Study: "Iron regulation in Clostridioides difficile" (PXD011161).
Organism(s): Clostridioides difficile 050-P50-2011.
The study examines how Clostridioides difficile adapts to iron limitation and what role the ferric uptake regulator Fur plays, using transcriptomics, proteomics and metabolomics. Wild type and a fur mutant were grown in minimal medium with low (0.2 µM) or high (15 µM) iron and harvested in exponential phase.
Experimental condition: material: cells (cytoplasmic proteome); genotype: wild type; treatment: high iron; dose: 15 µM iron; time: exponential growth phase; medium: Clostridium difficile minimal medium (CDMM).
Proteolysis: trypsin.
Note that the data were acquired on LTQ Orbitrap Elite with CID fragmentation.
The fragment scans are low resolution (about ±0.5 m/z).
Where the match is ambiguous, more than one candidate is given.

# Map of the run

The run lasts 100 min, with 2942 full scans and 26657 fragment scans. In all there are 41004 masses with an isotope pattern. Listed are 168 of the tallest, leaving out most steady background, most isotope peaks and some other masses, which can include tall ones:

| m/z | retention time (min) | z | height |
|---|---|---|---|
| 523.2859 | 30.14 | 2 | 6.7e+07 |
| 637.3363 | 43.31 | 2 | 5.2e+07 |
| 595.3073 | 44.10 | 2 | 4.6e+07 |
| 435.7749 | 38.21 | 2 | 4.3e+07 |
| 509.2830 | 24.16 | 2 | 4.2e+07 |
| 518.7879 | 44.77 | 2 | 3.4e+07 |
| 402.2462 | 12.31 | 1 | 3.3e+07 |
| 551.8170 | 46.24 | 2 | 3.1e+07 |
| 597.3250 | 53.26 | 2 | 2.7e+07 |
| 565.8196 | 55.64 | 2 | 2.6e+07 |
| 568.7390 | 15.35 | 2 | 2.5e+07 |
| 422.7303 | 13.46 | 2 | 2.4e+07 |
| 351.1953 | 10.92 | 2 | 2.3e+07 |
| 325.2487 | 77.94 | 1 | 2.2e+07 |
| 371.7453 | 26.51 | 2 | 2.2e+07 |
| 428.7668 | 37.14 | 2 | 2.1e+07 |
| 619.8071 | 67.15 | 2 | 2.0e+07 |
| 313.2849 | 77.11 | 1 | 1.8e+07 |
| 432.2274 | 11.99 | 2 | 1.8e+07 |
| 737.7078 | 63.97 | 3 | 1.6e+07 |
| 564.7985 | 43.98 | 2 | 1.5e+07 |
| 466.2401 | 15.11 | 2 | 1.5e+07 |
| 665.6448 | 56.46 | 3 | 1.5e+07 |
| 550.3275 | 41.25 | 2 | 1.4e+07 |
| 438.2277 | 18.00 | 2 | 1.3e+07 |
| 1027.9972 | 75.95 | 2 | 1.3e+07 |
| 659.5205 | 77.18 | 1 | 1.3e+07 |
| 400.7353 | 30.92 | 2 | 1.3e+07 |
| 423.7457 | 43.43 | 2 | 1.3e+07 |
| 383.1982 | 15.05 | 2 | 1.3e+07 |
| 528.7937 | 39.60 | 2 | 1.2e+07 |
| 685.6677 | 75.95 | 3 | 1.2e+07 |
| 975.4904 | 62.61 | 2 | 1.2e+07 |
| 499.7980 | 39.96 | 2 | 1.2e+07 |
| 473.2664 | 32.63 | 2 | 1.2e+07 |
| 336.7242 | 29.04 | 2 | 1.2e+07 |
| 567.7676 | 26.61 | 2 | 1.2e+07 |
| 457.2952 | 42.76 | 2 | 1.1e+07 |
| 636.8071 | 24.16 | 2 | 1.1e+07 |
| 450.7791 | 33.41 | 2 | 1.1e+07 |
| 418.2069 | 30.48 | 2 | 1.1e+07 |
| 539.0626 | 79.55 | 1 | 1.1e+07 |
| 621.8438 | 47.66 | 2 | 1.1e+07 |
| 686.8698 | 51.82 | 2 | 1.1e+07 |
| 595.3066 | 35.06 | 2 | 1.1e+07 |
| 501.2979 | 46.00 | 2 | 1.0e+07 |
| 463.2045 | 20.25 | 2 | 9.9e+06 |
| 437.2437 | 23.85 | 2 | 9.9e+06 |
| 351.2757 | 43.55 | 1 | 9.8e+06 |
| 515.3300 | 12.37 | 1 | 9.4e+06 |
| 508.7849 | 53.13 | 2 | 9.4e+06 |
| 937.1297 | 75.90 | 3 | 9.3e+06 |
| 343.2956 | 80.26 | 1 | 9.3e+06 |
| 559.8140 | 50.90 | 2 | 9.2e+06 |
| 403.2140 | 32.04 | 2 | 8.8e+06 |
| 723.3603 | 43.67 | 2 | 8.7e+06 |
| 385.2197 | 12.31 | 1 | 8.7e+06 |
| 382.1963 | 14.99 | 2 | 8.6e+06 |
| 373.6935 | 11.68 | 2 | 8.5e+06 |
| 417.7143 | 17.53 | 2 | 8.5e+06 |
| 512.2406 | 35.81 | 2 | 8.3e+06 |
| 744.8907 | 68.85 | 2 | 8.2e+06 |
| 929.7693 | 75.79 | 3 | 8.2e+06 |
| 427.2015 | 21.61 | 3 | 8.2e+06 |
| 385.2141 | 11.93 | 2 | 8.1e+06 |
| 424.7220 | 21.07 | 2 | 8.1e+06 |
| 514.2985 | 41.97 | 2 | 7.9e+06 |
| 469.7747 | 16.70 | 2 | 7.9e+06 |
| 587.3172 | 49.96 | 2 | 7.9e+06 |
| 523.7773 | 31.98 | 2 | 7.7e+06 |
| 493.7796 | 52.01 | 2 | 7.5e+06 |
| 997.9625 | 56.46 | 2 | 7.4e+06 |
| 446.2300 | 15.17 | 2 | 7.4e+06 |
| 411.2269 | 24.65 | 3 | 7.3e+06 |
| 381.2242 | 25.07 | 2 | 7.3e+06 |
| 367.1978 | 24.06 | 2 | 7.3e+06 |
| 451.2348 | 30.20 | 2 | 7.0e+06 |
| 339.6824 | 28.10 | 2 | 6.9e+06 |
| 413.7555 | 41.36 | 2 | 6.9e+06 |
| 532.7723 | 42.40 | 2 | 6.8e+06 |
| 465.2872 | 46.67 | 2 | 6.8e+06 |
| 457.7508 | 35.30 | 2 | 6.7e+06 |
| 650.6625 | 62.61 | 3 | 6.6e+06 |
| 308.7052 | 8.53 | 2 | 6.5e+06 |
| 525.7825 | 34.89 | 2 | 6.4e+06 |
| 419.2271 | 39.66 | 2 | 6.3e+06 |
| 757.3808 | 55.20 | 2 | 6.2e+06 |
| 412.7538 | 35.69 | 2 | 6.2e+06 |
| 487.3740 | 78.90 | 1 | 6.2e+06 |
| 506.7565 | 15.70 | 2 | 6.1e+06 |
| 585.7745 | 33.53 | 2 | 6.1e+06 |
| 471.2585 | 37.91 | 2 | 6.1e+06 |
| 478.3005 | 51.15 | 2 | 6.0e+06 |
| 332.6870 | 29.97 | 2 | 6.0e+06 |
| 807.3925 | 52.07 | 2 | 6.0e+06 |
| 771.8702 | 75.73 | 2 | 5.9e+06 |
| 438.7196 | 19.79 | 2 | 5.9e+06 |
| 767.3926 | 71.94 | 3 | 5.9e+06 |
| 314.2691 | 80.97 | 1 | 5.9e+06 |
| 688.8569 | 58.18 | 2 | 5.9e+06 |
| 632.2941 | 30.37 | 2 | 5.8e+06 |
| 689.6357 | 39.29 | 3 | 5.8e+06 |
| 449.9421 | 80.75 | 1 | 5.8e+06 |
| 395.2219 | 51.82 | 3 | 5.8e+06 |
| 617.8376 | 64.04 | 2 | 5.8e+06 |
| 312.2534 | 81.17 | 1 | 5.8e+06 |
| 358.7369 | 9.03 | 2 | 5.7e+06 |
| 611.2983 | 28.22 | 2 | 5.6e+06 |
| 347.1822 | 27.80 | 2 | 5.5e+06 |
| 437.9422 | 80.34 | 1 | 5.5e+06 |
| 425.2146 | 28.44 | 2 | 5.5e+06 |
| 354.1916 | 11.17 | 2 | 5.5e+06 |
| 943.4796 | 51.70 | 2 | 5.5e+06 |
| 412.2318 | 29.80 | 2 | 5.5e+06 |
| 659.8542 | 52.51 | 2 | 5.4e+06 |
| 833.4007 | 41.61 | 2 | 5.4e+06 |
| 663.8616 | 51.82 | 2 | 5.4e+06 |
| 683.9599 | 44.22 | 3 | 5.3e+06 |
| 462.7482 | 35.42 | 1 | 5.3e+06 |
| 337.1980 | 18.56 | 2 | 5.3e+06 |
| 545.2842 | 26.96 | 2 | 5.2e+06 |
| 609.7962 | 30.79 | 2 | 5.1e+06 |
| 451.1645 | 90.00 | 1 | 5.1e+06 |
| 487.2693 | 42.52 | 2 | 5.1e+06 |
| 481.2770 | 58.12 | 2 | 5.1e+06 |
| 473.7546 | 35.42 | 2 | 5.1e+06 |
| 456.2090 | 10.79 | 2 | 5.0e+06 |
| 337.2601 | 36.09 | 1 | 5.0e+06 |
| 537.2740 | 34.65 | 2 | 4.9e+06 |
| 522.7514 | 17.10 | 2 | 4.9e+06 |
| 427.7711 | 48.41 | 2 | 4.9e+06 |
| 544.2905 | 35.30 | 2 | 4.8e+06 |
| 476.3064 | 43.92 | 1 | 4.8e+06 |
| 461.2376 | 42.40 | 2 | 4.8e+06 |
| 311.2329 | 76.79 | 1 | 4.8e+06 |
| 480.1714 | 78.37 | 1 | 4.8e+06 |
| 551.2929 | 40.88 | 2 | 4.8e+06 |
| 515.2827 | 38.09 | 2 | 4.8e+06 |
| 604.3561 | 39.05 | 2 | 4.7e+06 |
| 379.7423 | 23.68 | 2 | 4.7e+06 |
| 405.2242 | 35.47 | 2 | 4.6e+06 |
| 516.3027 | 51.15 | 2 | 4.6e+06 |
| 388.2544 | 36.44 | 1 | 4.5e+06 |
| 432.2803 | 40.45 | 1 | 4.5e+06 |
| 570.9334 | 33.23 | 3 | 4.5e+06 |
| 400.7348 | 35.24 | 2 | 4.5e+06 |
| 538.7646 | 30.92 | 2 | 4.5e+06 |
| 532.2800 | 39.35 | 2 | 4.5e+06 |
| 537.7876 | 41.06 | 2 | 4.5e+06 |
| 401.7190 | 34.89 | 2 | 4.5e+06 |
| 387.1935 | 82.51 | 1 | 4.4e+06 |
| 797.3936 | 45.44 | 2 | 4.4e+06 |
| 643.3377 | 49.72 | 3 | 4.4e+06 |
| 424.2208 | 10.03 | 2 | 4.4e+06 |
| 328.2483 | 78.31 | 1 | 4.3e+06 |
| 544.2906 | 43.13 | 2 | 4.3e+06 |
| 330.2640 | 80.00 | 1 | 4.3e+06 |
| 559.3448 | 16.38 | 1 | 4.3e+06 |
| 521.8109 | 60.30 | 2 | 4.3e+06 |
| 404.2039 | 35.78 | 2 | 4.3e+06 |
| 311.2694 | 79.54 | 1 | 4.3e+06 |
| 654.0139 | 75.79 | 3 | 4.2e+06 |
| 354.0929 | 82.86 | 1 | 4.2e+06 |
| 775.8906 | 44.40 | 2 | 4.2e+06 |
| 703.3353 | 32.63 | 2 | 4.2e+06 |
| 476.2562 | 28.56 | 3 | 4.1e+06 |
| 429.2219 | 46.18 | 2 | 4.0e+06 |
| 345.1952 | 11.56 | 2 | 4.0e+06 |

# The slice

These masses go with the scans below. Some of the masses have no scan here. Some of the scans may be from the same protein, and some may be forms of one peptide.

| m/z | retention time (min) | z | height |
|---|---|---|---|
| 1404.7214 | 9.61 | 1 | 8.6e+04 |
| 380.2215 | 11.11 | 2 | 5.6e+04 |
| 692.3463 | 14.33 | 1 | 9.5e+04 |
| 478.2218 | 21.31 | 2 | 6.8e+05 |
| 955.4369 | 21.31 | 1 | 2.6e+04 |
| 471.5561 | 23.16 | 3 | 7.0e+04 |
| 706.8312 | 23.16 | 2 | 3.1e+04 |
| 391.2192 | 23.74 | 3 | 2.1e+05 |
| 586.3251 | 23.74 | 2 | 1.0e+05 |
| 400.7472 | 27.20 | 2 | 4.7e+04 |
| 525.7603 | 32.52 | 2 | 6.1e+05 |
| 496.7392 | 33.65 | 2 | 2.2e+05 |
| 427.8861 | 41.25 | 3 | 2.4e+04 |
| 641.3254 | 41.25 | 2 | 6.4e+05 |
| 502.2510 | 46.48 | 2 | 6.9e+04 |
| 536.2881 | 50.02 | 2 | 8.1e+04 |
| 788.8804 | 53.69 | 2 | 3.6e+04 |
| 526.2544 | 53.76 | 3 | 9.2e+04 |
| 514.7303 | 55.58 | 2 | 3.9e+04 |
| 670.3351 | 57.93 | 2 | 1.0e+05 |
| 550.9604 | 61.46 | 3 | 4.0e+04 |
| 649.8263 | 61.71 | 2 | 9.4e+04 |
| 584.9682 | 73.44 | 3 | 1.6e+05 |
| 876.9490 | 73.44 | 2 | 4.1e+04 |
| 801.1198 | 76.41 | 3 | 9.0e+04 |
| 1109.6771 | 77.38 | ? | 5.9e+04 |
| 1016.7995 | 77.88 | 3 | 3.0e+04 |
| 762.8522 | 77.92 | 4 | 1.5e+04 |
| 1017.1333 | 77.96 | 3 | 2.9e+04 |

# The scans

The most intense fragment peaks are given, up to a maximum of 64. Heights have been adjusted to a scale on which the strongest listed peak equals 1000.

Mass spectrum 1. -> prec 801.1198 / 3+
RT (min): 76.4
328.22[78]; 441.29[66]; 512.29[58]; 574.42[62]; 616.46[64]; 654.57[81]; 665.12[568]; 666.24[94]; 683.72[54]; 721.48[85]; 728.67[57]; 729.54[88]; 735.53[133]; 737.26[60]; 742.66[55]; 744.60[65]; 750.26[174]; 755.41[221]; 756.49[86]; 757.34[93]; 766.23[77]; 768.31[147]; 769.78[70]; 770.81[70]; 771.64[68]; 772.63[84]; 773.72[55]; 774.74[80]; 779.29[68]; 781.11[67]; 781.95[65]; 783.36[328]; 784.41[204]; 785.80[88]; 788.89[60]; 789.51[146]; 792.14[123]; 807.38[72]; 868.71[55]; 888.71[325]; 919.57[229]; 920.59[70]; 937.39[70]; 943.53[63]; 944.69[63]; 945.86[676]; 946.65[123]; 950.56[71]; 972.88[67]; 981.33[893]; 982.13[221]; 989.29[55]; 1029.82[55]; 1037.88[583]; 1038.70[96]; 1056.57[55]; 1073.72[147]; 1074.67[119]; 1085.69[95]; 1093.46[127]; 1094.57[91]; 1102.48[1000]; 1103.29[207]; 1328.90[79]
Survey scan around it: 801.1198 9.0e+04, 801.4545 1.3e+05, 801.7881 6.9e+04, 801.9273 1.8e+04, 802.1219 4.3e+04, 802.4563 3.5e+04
Marked peaks: 328.22 (b3) | 441.29 (b4) | 512.29 (b5) | 616.46 (y11(2+)) | 654.57 (b12(2+) or y18(3+)) | 665.12 (y12(2+)) | 721.48 (y13(2+)) | 735.53 (y20(3+)) | 750.26 (y14(2+)) | 755.41 (y7) | 756.49 (y7 isotope) | 768.31 (y21(3+)) | 789.51 (b7) | 868.71 (y8) | 888.71 (y16(2+)) | 943.53 (b9-17) | 945.86 (y17(2+)) | 981.33 (y18(2+)) | 1037.88 (y19(2+)) | 1056.57 (b10-17) | 1073.72 (b10) | 1074.67 (b10 isotope) | 1102.48 (y20(2+)) | 1328.90 (y12)
Sequences that fit:
#1 VVELANYNGIPHLLIPVVTDPK (0.99)
From: DNA translocase FtsK (KRQ00_000517, A0A9P3U0Q1)

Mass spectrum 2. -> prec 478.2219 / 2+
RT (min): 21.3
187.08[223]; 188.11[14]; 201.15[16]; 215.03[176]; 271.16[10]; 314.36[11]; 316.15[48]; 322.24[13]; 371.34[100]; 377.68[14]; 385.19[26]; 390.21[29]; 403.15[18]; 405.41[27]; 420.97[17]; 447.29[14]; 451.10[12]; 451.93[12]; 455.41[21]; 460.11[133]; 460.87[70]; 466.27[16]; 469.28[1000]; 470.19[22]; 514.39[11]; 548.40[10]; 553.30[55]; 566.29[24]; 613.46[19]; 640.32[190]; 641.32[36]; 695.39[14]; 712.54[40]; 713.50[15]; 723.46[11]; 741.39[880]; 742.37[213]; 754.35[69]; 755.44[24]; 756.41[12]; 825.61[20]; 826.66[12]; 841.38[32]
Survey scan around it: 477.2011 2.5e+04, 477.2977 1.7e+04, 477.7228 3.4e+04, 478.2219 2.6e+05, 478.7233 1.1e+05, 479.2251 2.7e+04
Marked peaks: 187.08 (a2) | 215.03 (b2) | 316.15 (b3) | 371.34 (y6(2+)) | 385.19 (b4-18) | 390.21 (y3) | 469.28 (p-18(2+)) | 553.30 (y4) | 566.29 (b5) | 640.32 (y5) | 641.32 (y5 isotope) | 741.39 (y6) | 742.37 (y6 isotope)
Sequences that fit:
#1 DVTSYNEK (0.99)
From: DNA translocase FtsK (KRQ00_000517, A0A9P3U0Q1)

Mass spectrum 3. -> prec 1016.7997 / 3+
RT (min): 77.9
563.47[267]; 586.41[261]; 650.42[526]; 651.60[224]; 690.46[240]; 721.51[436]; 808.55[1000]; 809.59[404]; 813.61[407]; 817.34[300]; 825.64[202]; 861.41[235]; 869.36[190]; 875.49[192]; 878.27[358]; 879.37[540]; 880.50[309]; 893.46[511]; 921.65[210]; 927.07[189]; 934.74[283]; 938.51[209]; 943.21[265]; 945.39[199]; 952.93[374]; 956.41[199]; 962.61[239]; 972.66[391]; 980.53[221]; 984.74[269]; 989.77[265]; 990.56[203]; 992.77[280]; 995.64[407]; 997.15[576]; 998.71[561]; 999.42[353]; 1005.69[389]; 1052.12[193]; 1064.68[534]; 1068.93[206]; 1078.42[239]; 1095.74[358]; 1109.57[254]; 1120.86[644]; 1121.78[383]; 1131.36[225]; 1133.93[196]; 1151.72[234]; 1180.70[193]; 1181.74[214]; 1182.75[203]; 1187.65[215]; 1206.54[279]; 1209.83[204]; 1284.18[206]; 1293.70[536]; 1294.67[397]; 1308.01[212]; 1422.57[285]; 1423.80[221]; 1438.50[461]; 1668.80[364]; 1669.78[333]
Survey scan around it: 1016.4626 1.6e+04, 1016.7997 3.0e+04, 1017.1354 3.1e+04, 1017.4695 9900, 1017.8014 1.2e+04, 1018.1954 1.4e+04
Marked peaks: 563.47 (y4) | 650.42 (y5) | 651.60 (y5 isotope) | 690.46 (y13(2+)) | 721.51 (y6) | 808.55 (y7) | 809.59 (y7 isotope) | 813.61 (y15(2+)) | 875.49 (b8-18 or b16-18(2+)) | 878.27 (y16(2+)) | 879.37 (y8) | 880.50 (y8 isotope) | 893.46 (b8) | 934.74 (y17(2+)) | 980.53 (b9) | 992.77 (b18(2+)) | 1064.68 (y10) | 1078.42 (y20(2+)) | 1109.57 (b10) | 1120.86 (b21(2+)) | 1151.72 (y11) | 1180.70 (b11) | 1293.70 (b12) | 1294.67 (b12 isotope) | 1422.57 (b13) | 1668.80 (b15) | 1669.78 (b15 isotope)
Sequences that fit:
#1 GSDEDEFLSEAIEFVVESGQASASM(+15.99)LQR picked at isotope +1 (0.99)
From: DNA translocase FtsK (KRQ00_000517, A0A9P3U0Q1)

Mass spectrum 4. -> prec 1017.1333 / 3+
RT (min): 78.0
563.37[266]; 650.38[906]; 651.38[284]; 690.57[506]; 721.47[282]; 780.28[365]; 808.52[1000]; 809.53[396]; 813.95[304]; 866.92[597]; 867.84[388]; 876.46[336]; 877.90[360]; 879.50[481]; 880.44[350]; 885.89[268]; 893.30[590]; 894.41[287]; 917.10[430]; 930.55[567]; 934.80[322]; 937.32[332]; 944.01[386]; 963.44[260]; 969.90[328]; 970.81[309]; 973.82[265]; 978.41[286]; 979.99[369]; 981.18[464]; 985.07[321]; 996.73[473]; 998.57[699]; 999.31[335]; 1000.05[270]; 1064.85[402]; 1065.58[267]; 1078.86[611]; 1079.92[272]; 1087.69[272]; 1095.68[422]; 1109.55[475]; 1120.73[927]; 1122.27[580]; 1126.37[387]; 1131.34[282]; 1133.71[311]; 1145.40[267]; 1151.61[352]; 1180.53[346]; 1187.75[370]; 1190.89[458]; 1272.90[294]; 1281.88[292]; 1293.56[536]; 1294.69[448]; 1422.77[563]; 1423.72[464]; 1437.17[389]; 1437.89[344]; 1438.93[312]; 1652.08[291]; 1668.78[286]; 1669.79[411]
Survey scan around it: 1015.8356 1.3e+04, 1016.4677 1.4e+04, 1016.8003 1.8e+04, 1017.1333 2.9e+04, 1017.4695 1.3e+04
Marked peaks: 563.37 (y4) | 650.38 (y5) | 651.38 (y5 isotope) | 690.57 (y13(2+)) | 721.47 (y6) | 780.28 (b7) | 808.52 (y7) | 809.53 (y7 isotope) | 877.90 (y16(2+)) | 879.50 (y8) | 880.44 (y8 isotope) | 893.30 (b8) | 894.41 (b8 isotope) | 934.80 (y17(2+)) | 963.44 (b9-17) | 969.90 (y18(2+)) | 1109.55 (b10) | 1120.73 (b21(2+)) | 1151.61 (y11) | 1180.53 (b11) | 1272.90 (y23(2+)) | 1293.56 (b12) | 1294.69 (b12 isotope) | 1422.77 (b13) | 1423.72 (b13 isotope) | 1437.17 (b27(2+)) | 1668.78 (b15)
Sequences that fit:
#1 GSDEDEFLSEAIEFVVESGQASASM(+15.99)LQR picked at isotope +2 (0.99)
From: DNA translocase FtsK (KRQ00_000517, A0A9P3U0Q1)

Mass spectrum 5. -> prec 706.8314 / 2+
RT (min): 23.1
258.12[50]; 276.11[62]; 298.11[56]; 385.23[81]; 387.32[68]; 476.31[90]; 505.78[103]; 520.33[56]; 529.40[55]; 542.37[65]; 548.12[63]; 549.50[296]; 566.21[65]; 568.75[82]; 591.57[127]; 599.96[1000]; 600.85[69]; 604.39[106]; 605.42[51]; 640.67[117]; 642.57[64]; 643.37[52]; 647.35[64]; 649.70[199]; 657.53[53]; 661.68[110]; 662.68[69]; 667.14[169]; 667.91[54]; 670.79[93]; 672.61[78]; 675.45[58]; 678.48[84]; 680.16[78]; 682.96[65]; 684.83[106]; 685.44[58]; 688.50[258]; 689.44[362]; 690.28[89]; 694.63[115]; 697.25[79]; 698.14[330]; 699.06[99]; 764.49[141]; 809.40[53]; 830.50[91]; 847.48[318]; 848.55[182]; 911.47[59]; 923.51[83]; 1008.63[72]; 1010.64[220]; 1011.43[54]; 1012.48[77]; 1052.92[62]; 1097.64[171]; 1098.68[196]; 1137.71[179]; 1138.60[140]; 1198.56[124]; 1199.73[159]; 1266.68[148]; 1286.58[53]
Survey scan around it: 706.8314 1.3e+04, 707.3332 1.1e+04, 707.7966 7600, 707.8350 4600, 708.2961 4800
Relative to scan 2, the neutral mass is about 457.22 Da heavier. Recurring here: scan 2's b5. Moved by the same mass, divided by the ion's charge: that scan's y3 to 847.48 (y7 here), y4 to 1010.64 (y8 here), y5 to 1097.64 (y9 here), y6 to 1198.56 (y10 here), y6(2+) to 599.96 (y10(2+) here).
Marked peaks: 298.11 (b3-18) | 385.23 (b4-18) | 387.32 (y3-18) | 476.31 (y4) | 505.78 (y8(2+)) | 549.50 (y9(2+)) | 566.21 (b5) | 599.96 (y10(2+)) | 604.39 (y5) | 605.42 (y5 isotope) | 649.70 (y11(2+)) | 698.14 (p-18(2+)) | 809.40 (b7) | 830.50 (y7-17) | 847.48 (y7) | 848.55 (y7 isotope) | 1008.63 (b9) | 1010.64 (y8) | 1097.64 (y9) | 1137.71 (b10) | 1138.60 (b10 isotope) | 1198.56 (y10) | 1266.68 (b11)
Sequences that fit:
#1 DVTSYNEKAEEK (0.99)
From: DNA translocase FtsK (KRQ00_000517, A0A9P3U0Q1)

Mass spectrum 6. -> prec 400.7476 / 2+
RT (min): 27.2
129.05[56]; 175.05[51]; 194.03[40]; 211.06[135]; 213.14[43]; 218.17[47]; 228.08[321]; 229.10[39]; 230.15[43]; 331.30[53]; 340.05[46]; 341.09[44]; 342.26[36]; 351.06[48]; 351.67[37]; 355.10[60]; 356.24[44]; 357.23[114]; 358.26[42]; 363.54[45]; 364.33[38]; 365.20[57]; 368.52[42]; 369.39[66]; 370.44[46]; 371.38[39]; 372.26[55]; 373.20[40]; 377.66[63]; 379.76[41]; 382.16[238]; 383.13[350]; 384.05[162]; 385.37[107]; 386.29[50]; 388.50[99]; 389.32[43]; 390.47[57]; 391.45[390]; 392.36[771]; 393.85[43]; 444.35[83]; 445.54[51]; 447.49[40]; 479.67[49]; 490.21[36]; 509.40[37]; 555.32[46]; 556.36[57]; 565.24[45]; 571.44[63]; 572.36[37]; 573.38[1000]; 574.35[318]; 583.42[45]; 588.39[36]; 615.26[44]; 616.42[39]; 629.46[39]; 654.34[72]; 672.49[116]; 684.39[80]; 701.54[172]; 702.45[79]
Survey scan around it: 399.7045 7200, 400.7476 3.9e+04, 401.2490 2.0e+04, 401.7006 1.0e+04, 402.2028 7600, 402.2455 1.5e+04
Marked peaks: 211.06 (b2-17) | 218.17 (y2) | 228.08 (b2) | 331.30 (y3) | 357.23 (b3) | 391.45 (p-18(2+)) | 444.35 (y4) | 556.36 (y5-17) | 573.38 (y5) | 574.35 (y5 isotope) | 583.42 (b5) | 654.34 (b6) | 684.39 (y6-17) | 701.54 (y6) | 702.45 (y6 isotope)
Sequences that fit:
#1 VQEILAK (0.99)
From: DNA alkylation repair protein (SAMEA1710456_01282, A0AAX3GYA5)

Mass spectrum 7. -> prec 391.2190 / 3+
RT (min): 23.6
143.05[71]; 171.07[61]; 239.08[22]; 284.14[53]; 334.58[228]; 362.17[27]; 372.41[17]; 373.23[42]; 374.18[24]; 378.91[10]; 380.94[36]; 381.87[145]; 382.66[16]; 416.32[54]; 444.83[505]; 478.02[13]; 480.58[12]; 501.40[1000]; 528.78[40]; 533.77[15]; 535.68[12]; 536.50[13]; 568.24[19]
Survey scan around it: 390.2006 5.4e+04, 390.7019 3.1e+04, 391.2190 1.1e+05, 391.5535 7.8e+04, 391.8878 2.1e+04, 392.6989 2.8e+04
Marked peaks: 143.05 (a2) | 171.07 (b2) | 284.14 (b3) | 334.58 (y10(3+) or b8-18(2+)) | 380.94 (y7(2+)) | 416.32 (y8(2+)) | 444.83 (y9(2+)) | 501.40 (y10(2+))
Sequences that fit:
#1 GIIGASEGSKPR (0.90)
From: DNA translocase FtsK (KRQ00_000517, A0A9P3U0Q1)

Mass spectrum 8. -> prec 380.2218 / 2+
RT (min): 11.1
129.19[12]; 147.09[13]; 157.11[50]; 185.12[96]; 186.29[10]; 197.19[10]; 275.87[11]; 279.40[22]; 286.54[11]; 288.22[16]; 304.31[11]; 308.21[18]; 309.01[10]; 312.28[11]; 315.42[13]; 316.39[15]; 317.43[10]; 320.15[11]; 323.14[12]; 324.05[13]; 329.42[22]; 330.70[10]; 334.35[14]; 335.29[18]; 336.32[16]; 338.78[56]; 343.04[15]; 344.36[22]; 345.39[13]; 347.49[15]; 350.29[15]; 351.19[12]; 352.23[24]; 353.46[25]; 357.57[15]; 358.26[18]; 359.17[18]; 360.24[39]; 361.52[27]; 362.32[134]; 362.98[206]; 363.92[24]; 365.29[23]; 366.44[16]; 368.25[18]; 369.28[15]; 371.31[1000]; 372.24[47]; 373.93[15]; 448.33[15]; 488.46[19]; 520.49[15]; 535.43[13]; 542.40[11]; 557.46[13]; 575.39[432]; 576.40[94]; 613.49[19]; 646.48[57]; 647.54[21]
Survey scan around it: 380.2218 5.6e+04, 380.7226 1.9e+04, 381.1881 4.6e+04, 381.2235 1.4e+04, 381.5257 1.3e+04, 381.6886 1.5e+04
Marked peaks: 157.11 (a2) | 185.12 (b2) | 360.24 (y4) | 371.31 (p-18(2+)) | 575.39 (y6) | 576.40 (y6 isotope) | 646.48 (y7) | 647.54 (y7 isotope)
Sequences that fit:
#1 LASQGGVK (0.95)
From: Tyrosine--tRNA ligase (tyrS, A0AAX3GX54)

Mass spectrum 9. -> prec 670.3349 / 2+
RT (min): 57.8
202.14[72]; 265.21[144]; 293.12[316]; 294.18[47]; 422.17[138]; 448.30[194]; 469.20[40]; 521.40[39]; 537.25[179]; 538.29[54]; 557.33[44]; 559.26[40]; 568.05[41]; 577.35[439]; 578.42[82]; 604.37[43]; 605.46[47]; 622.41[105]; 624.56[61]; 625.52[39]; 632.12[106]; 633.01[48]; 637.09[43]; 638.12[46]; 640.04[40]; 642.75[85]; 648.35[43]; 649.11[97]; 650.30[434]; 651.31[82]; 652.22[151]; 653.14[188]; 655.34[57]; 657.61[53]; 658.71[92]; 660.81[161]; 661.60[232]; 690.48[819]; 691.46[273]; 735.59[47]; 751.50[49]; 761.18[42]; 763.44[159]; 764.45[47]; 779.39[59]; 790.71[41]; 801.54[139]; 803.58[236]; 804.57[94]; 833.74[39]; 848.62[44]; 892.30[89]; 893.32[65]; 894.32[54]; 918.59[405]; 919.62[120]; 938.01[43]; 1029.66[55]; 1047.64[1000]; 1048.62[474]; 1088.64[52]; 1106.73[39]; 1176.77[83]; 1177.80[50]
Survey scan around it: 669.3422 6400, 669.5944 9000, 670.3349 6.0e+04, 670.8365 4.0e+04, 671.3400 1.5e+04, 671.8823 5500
Marked peaks: 265.21 (a2) | 293.12 (b2) | 422.17 (b3) | 448.30 (y4) | 537.25 (b4) | 538.29 (b4 isotope) | 577.35 (y5) | 578.42 (y5 isotope) | 650.30 (b5) | 651.31 (b5 isotope) | 661.60 (p-18(2+)) | 690.48 (y6) | 691.46 (y6 isotope) | 763.44 (b6) | 764.45 (b6 isotope) | 803.58 (y7) | 804.57 (y7 isotope) | 918.59 (y8) | 919.62 (y8 isotope) | 1029.66 (y9-18) | 1047.64 (y9) | 1048.62 (y9 isotope) | 1088.64 (b9-18) | 1106.73 (b9) | 1176.77 (y10) | 1177.80 (y10 isotope)
Sequences that fit:
#1 YEEDIIETISK (0.99)
From: DNA translocase FtsK (KRQ00_000517, A0A9P3U0Q1)

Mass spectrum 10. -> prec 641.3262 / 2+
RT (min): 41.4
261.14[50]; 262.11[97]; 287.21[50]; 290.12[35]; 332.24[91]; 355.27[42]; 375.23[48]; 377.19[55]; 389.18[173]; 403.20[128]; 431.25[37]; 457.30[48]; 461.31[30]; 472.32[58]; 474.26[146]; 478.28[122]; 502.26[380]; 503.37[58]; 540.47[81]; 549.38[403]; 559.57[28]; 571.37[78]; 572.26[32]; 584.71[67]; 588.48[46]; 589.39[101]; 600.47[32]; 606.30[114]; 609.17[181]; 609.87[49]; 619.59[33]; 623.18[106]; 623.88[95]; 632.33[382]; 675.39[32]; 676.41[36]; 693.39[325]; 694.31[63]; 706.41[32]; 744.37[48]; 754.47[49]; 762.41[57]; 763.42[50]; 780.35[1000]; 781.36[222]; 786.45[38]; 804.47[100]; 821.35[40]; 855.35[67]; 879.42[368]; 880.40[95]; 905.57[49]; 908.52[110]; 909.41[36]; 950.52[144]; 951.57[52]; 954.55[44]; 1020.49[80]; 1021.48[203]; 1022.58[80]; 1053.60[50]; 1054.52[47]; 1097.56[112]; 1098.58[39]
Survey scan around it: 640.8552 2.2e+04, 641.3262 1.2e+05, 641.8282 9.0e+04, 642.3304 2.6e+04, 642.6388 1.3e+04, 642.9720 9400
Marked peaks: 262.11 (y2) | 332.24 (b3) | 375.23 (a4) | 377.19 (y3) | 403.20 (b4) | 461.31 (y4-17) | 474.26 (a5) | 478.28 (y4) | 502.26 (b5) | 503.37 (b5 isotope) | 540.47 (y10-18(2+)) | 549.38 (y10(2+)) | 571.37 (b6-18) | 572.26 (b6-18 isotope) | 589.39 (b6) | 606.30 (y5) | 632.33 (p-18(2+)) | 675.39 (y6-18) | 676.41 (b7) | 693.39 (y6) | 694.31 (y6 isotope) | 762.41 (y7-18) | 780.35 (y7) | 781.36 (y7 isotope) | 786.45 (b8-18) | 804.47 (b8) | 879.42 (y8) | 880.40 (y8 isotope) | 905.57 (b9) | 950.52 (y9) | 951.57 (y9 isotope) | 1020.49 (b10) | 1097.56 (y10) | 1098.58 (y10 isotope)
Sequences that fit:
#1 IAFAVSSQTDSR (0.99)
From: DNA translocase FtsK (KRQ00_000517, A0A9P3U0Q1)

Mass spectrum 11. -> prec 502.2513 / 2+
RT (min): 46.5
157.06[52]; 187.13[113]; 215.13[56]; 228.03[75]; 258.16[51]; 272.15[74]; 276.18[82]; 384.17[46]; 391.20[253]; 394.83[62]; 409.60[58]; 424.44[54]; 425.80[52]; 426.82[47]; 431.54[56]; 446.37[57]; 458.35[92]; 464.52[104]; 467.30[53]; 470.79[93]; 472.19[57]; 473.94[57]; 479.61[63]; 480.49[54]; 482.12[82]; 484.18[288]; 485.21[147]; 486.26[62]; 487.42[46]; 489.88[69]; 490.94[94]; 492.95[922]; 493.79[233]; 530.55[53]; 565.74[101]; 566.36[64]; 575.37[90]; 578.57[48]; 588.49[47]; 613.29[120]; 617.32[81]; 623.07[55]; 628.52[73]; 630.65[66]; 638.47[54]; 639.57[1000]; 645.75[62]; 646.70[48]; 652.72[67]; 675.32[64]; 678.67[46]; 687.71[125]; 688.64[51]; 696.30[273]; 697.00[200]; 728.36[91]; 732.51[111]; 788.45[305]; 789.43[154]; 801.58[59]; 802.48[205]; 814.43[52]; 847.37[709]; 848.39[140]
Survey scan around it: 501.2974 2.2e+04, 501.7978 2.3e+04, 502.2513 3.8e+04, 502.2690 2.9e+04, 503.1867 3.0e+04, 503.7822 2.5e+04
Marked peaks: 157.06 (b2) | 258.16 (y2-18) | 272.15 (b3) | 276.18 (y2) | 391.20 (y3) | 492.95 (p-18(2+)) | 613.29 (b6) | 617.32 (y5) | 728.36 (b7) | 732.51 (y6) | 847.37 (y7) | 848.39 (y7 isotope)
Sequences that fit:
#1 GVDDLIDEK (0.99)
From: Tyrosine--tRNA ligase (tyrS, A0AAX3GX54)

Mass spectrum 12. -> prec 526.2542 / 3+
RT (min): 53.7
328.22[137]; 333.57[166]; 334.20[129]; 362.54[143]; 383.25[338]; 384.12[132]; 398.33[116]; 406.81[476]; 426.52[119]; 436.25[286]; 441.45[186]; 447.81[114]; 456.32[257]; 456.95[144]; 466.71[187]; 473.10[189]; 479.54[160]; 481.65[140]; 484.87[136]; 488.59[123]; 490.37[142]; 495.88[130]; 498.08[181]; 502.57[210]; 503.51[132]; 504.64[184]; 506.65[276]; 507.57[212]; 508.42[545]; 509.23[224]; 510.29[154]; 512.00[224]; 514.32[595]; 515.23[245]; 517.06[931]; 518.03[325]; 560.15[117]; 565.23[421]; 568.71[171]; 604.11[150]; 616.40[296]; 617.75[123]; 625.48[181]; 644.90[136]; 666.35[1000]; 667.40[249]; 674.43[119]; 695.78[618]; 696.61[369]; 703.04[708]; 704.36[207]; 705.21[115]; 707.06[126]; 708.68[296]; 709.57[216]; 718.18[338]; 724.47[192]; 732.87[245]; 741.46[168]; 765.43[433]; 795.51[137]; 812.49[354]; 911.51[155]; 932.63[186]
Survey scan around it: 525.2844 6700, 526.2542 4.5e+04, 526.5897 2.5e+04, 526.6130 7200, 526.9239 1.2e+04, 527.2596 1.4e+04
Marked peaks: 328.22 (b4) | 383.25 (y6(2+)) | 406.81 (b8(2+)) | 436.25 (y3) | 456.32 (b9(2+)) | 512.00 (y8(2+)) | 565.23 (y4) | 625.48 (y10(2+)) | 644.90 (b12(2+)) | 666.35 (y5) | 667.40 (y5 isotope) | 718.18 (y12(2+)) | 741.46 (b7) | 765.43 (y6) | 812.49 (b8) | 911.51 (b9)
Sequences that fit:
#1 AANALNWAVTEM(+15.99)NR (0.99)
From: DNA translocase FtsK (KRQ00_000517, A0A9P3U0Q1)

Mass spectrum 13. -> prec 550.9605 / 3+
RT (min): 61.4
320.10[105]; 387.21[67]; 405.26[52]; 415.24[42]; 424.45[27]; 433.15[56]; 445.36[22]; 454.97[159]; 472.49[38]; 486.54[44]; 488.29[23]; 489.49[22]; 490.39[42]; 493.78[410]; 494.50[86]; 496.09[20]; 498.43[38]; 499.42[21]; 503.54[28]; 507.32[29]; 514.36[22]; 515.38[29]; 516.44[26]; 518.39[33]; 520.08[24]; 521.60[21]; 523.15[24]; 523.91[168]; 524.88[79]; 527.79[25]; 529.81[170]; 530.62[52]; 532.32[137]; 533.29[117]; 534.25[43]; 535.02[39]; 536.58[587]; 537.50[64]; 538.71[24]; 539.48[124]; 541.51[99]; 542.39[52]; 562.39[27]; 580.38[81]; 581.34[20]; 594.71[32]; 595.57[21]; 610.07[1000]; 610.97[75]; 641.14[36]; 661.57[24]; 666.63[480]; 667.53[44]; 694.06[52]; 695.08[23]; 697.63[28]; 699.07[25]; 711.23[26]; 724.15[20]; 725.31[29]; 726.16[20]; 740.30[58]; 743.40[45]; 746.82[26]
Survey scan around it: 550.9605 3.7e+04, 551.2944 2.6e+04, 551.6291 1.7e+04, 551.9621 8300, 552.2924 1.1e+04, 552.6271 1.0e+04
Marked peaks: 320.10 (b3) | 433.15 (b4) | 454.97 (y9(2+)) | 493.78 (y13(3+)) | 532.32 (y14(3+) or b10-18(2+)) | 536.58 (y10(2+)) | 541.51 (b10(2+)) | 580.38 (b5) | 581.34 (b5 isotope) | 610.07 (y11(2+)) | 666.63 (y12(2+)) | 743.40 (b6)
Sequences that fit:
#1 GDM(+15.99)LFYPLGAAKPVR (0.99)
From: DNA translocase FtsK (KRQ00_000517, A0A9P3U0Q1)

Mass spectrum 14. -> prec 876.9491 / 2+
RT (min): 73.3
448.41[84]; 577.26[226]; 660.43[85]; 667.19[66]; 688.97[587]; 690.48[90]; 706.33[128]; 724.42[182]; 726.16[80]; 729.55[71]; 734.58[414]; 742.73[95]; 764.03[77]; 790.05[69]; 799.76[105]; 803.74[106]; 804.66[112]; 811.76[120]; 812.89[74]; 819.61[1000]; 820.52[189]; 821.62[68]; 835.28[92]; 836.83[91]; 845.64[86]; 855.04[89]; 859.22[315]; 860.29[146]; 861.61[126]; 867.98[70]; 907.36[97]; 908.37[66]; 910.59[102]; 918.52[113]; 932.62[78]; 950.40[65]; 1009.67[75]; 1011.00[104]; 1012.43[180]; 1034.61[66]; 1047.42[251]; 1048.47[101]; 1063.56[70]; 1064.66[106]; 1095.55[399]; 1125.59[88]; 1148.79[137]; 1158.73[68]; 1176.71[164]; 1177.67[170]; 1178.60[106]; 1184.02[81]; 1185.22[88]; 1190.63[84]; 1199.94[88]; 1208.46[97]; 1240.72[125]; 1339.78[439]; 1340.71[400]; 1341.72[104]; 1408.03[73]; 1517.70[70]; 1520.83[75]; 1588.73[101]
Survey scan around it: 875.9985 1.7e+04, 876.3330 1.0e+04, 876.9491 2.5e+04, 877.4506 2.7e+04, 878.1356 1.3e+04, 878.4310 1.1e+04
Compared with scan 9, this peptide measures about 413.23 Da heavier. The peaks in common include scan 9's y4, y6, y8 and y9. Shifted by that mass: that scan's b2 to 706.33 (b6 here), b3 to 835.28 (b7 here), b4 to 950.40 (b8 here), b5 to 1063.56 (b9 here).
Marked peaks: 448.41 (y4) | 577.26 (b5 or y5) | 690.48 (y6) | 706.33 (b6) | 734.58 (y12(2+)) | 819.61 (y14(2+)) | 835.28 (b7) | 867.98 (p-18(2+)) | 918.52 (y8) | 932.62 (b8-18) | 950.40 (b8) | 1047.42 (y9) | 1048.47 (y9 isotope) | 1063.56 (b9) | 1176.71 (y10 or b10) | 1339.78 (y11) | 1340.71 (y11 isotope) | 1588.73 (b14-18)
Sequences that fit:
#1 DGIKYEEDIIETISK (0.99)
From: DNA translocase FtsK (KRQ00_000517, A0A9P3U0Q1)

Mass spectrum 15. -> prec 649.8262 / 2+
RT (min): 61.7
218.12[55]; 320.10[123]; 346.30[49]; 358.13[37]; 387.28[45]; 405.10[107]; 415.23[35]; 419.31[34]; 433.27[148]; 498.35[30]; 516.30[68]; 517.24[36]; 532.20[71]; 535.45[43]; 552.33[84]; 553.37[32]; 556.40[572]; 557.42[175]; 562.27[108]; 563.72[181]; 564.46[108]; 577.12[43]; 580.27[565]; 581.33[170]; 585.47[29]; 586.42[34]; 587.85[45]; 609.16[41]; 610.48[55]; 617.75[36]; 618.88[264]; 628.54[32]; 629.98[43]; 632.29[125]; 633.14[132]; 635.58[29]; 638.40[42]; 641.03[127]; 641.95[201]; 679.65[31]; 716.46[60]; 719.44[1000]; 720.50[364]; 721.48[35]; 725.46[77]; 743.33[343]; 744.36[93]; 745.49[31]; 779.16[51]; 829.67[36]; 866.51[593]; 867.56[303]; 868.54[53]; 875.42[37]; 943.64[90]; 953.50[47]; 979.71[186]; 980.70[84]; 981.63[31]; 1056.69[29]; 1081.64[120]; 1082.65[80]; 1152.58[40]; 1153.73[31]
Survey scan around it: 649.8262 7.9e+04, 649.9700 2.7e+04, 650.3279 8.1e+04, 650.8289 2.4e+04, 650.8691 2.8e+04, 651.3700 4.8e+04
Compared with scan 13, the neutral mass is about 352.22 Da lighter. The peaks in common include that scan's b3, b4, b5 and b6.
Marked peaks: 218.12 (y2) | 320.10 (b3) | 346.30 (y4) | 415.23 (b4-18) | 433.27 (b4) | 552.33 (a5) | 556.40 (y6) | 557.42 (y6 isotope) | 562.27 (b5-18) | 563.72 (y10(2+)) | 580.27 (b5) | 581.33 (b5 isotope) | 641.03 (p-18(2+)) | 719.44 (y7) | 720.50 (y7 isotope) | 725.46 (b6-18) | 743.33 (b6) | 744.36 (b6 isotope) | 866.51 (y8) | 867.56 (y8 isotope) | 953.50 (b8) | 979.71 (y9) | 980.70 (y9 isotope) | 1081.64 (b10) | 1082.65 (b10 isotope) | 1152.58 (b11) | 1153.73 (b11 isotope)
Sequences that fit:
#1 GDM(+15.99)LFYPLGAAK (0.99)
From: DNA translocase FtsK (KRQ00_000517, A0A9P3U0Q1)

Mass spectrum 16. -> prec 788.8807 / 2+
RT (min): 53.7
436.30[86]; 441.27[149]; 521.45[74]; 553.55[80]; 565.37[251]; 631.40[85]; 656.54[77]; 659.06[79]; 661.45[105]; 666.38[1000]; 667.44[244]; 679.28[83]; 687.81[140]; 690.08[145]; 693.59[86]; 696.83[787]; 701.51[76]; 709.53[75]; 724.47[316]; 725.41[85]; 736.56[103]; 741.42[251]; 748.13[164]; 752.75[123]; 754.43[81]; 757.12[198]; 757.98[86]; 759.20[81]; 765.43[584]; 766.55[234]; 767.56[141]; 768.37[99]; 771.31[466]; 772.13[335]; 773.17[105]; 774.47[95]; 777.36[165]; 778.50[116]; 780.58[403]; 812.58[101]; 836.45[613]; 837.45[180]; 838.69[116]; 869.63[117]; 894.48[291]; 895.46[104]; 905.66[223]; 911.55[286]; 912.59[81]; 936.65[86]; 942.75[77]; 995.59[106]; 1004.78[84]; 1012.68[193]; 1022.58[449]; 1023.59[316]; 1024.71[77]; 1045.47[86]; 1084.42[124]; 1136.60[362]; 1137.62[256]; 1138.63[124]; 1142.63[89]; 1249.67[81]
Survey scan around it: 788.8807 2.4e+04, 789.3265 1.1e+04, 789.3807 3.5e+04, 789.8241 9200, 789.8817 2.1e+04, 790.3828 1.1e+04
Same neutral mass as scan 12, in a different charge state and at about the same time. Shared peaks include scan 12's b7, b8, b9, y3, y4, y5 and y6.
Marked peaks: 436.30 (y3) | 441.27 (b5) | 565.37 (y4) | 666.38 (y5) | 667.44 (y5 isotope) | 741.42 (b7) | 765.43 (y6) | 766.55 (y6 isotope) | 812.58 (b8) | 836.45 (y7) | 837.45 (y7 isotope) | 894.48 (b9-17) | 895.46 (b9-17 isotope) | 911.55 (b9) | 912.59 (b9 isotope) | 995.59 (b10-17) | 1012.68 (b10) | 1022.58 (y8) | 1023.59 (y8 isotope) | 1136.60 (y9) | 1137.62 (y9 isotope) | 1249.67 (y10)
Sequences that fit:
#1 AANALNWAVTEM(+15.99)NR (0.99)
From: DNA translocase FtsK (KRQ00_000517, A0A9P3U0Q1)

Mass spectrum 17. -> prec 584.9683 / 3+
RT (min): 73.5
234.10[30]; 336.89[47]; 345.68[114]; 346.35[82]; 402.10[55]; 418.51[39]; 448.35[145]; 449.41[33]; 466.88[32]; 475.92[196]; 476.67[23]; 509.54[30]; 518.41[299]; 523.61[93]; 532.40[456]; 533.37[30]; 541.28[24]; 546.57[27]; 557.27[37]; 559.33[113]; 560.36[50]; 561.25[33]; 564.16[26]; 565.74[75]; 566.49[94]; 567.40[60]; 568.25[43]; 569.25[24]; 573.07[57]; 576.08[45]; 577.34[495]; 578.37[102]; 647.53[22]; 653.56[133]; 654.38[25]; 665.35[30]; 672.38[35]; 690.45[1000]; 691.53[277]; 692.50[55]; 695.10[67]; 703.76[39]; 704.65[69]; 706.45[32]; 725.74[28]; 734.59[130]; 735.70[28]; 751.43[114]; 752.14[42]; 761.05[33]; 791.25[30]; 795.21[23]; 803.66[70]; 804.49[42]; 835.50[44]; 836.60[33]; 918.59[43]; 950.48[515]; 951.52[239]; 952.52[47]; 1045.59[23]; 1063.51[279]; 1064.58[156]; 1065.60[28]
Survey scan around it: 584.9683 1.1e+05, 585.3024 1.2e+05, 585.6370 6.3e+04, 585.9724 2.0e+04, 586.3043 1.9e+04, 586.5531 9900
Same neutral mass as scan 14, at another charge and at about the same time. Shared peaks include scan 14's b6, b7, b8, b9, y4, y6, y8 and y12(2+).
Marked peaks: 234.10 (y2) | 345.68 (y6(2+)) | 448.35 (y4) | 449.41 (y4 isotope) | 475.92 (b8(2+)) | 532.40 (b9(2+)) | 559.33 (b5-18 or y5-18) | 577.34 (y5 or b5) | 653.56 (b11(2+)) | 690.45 (y6) | 691.53 (y6 isotope) | 706.45 (b6) | 734.59 (y12(2+)) | 751.43 (b13-18(2+)) | 803.66 (y7) | 804.49 (y7 isotope) | 835.50 (b7) | 918.59 (y8) | 950.48 (b8) | 951.52 (b8 isotope) | 1063.51 (b9) | 1064.58 (b9 isotope)
Sequences that fit:
#1 DGIKYEEDIIETISK (0.99)
From: DNA translocase FtsK (KRQ00_000517, A0A9P3U0Q1)

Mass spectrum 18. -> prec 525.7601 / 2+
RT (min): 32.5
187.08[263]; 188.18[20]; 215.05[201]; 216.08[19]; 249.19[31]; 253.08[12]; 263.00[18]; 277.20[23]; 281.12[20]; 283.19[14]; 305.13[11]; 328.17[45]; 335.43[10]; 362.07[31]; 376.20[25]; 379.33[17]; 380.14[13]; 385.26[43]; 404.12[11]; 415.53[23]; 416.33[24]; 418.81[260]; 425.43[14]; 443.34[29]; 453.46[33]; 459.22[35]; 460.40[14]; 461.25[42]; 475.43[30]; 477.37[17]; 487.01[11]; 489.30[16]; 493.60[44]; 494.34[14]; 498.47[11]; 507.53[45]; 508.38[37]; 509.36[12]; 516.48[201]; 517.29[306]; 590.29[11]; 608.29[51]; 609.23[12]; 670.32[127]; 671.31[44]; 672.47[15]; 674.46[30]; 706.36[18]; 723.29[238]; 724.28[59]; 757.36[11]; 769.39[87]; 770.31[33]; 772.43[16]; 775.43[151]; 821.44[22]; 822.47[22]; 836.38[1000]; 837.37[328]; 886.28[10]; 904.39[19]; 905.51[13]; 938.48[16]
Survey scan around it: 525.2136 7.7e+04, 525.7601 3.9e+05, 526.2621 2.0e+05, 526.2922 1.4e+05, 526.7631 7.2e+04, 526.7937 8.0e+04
Marked peaks: 187.08 (a2) | 215.05 (b2) | 328.17 (b3) | 362.07 (y7(2+)) | 418.81 (y8(2+)) | 443.34 (b4) | 461.25 (y5) | 475.43 (y9(2+)) | 516.48 (p-18(2+)) | 608.29 (y6) | 609.23 (y6 isotope) | 723.29 (y7) | 724.28 (y7 isotope) | 775.43 (b8) | 836.38 (y8) | 837.37 (y8 isotope)
Sequences that fit:
#1 TILDM(+15.99)GGAEK (0.99)
From: DNA translocase FtsK (KRQ00_000517, A0A9P3U0Q1)

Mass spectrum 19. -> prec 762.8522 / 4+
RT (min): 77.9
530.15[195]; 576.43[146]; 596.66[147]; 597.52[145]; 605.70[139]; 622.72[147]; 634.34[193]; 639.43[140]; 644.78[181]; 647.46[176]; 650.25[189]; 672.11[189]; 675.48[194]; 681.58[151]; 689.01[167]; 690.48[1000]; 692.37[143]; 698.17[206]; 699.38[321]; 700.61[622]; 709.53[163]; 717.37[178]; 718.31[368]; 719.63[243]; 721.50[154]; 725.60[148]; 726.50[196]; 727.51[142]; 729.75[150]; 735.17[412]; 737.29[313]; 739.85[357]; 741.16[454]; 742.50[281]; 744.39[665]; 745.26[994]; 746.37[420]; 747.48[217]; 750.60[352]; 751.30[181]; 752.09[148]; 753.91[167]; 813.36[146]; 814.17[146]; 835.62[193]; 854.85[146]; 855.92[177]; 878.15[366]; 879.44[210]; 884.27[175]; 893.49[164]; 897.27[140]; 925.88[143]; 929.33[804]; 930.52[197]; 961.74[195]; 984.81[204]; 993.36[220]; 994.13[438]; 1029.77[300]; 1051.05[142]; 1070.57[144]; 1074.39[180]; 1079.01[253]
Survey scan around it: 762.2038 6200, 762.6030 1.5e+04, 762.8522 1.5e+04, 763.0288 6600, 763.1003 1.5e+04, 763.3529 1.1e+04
Marked peaks: 650.25 (y5) | 690.48 (y13(2+)) | 721.50 (y6) | 739.85 (y14(2+)) | 813.36 (y15(2+)) | 878.15 (y16(2+)) | 879.44 (y8) | 893.49 (b8)
Sequences that fit:
#1 GSDEDEFLSEAIEFVVESGQASASM(+15.99)LQR picked at isotope +1 (0.85)
From: DNA translocase FtsK (KRQ00_000517, A0A9P3U0Q1)

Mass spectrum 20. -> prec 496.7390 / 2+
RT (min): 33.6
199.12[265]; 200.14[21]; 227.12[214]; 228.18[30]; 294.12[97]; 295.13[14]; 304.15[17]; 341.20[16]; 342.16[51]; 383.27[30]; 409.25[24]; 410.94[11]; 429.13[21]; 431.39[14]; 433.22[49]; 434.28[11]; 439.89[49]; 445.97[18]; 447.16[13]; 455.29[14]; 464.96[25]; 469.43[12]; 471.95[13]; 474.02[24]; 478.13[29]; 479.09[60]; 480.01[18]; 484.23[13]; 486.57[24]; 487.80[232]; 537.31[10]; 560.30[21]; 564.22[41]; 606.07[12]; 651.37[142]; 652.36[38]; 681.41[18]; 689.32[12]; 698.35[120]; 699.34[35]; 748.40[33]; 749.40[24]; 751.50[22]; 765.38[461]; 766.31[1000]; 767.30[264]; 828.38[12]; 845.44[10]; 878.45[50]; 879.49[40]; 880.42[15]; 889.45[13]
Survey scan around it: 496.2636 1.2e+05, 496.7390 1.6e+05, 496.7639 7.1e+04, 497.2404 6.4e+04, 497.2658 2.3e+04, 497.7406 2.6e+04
Marked peaks: 199.12 (a2) | 227.12 (b2) | 342.16 (b3) | 429.13 (b4) | 433.22 (y3) | 434.28 (y3 isotope) | 487.80 (p-18(2+)) | 560.30 (b5) | 564.22 (y4) | 651.37 (y5) | 652.36 (y5 isotope) | 748.40 (y6-18) | 766.31 (y6) | 767.30 (y6 isotope)
Sequences that fit:
#1 LIDSMEER (0.99)
From: DNA translocase FtsK (KRQ00_000517, A0A9P3U0Q1)

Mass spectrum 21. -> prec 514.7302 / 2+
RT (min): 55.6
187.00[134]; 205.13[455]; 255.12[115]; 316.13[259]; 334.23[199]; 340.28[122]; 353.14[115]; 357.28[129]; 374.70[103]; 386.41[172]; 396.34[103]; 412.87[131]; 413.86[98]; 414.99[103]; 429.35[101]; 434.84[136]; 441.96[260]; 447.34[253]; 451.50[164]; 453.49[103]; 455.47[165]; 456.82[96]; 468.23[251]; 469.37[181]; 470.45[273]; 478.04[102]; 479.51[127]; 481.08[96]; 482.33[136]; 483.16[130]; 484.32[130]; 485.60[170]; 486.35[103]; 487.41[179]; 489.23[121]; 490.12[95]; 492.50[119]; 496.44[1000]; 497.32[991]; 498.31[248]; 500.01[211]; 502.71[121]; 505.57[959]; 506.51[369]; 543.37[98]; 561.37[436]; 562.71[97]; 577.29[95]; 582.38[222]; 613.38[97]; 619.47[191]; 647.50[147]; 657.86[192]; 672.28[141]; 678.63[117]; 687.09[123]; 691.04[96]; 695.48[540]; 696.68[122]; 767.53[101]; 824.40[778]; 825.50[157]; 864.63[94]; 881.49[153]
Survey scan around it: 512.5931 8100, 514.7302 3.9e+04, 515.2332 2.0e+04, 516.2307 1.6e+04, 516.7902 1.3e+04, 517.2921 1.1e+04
Marked peaks: 205.13 (y2) | 334.23 (y3) | 340.28 (b3) | 429.35 (y4-18) | 447.34 (y4) | 468.23 (b4) | 505.57 (p-18(2+)) | 543.37 (y5-18) | 561.37 (y5) | 582.38 (b5) | 695.48 (b6) | 824.40 (b7) | 825.50 (b7 isotope) | 881.49 (b8)
Sequences that fit:
#1 (-17.03)-QDLQNLEGE (0.99)
From: DNA translocase FtsK (KRQ00_000517, A0A9P3U0Q1)

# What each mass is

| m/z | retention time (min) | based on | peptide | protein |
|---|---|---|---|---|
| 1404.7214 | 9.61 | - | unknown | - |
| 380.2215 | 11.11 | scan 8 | LASQGGVK | tyrS |
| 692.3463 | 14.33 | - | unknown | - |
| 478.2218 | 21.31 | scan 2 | DVTSYNEK | DNA translocase FtsK (A0A9P3U0Q1) |
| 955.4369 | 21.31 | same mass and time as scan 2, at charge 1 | DVTSYNEK | DNA translocase FtsK (A0A9P3U0Q1) |
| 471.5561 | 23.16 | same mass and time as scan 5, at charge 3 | DVTSYNEKAEEK | DNA translocase FtsK (A0A9P3U0Q1) |
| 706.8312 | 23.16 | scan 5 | DVTSYNEKAEEK | DNA translocase FtsK (A0A9P3U0Q1) |
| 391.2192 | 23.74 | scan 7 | GIIGASEGSKPR | DNA translocase FtsK (A0A9P3U0Q1) |
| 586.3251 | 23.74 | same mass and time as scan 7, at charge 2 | GIIGASEGSKPR | DNA translocase FtsK (A0A9P3U0Q1) |
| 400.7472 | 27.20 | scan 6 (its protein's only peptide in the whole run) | VQEILAK | DNA alkylation repair protein (A0AAX3GYA5) (rests on one peptide) |
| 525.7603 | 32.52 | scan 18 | TILDM(+15.99)GGAEK | DNA translocase FtsK (A0A9P3U0Q1) |
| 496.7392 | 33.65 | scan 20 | LIDSMEER | DNA translocase FtsK (A0A9P3U0Q1) |
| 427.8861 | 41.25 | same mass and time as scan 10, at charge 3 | IAFAVSSQTDSR | DNA translocase FtsK (A0A9P3U0Q1) |
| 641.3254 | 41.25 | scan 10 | IAFAVSSQTDSR | DNA translocase FtsK (A0A9P3U0Q1) |
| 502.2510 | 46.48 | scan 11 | GVDDLIDEK | tyrS |
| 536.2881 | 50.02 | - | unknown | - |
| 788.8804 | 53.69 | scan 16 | AANALNWAVTEM(+15.99)NR | DNA translocase FtsK (A0A9P3U0Q1) |
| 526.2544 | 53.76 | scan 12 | AANALNWAVTEM(+15.99)NR | DNA translocase FtsK (A0A9P3U0Q1) |
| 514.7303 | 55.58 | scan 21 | (-17.03)-QDLQNLEGE | DNA translocase FtsK (A0A9P3U0Q1) |
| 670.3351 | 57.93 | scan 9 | YEEDIIETISK | DNA translocase FtsK (A0A9P3U0Q1) |
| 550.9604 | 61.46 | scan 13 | GDM(+15.99)LFYPLGAAKPVR | DNA translocase FtsK (A0A9P3U0Q1) |
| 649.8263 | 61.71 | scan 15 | GDM(+15.99)LFYPLGAAK | DNA translocase FtsK (A0A9P3U0Q1) |
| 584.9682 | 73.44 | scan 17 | DGIKYEEDIIETISK | DNA translocase FtsK (A0A9P3U0Q1) |
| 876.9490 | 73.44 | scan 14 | DGIKYEEDIIETISK | DNA translocase FtsK (A0A9P3U0Q1) |
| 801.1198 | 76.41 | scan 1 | VVELANYNGIPHLLIPVVTDPK | DNA translocase FtsK (A0A9P3U0Q1) |
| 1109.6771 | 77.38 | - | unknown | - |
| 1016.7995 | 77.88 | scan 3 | GSDEDEFLSEAIEFVVESGQASASM(+15.99)LQR picked at isotope +1 | DNA translocase FtsK (A0A9P3U0Q1) |
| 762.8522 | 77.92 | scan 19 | GSDEDEFLSEAIEFVVESGQASASM(+15.99)LQR picked at isotope +1 | DNA translocase FtsK (A0A9P3U0Q1) |
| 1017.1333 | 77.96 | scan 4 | GSDEDEFLSEAIEFVVESGQASASM(+15.99)LQR picked at isotope +2 | DNA translocase FtsK (A0A9P3U0Q1) |

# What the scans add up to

- Scans 1, 2, 3, 4, 5, 7, 9, 10, 12, 13, 14, 15, 16, 17, 18, 19, 20 and 21: 14 peptides of DNA translocase FtsK (KRQ00_000517, A0A9P3U0Q1). These scans cover residues 524-545, 547-560, 572-583, 647-668, 673-687, 711-725, 731-758, 770-789 and 796-804 of its 804 residues.
- Scans 8 and 11: 2 peptides of Tyrosine--tRNA ligase (tyrS, A0AAX3GX54). These scans cover residues 14-22 and 361-368 of its 402 residues.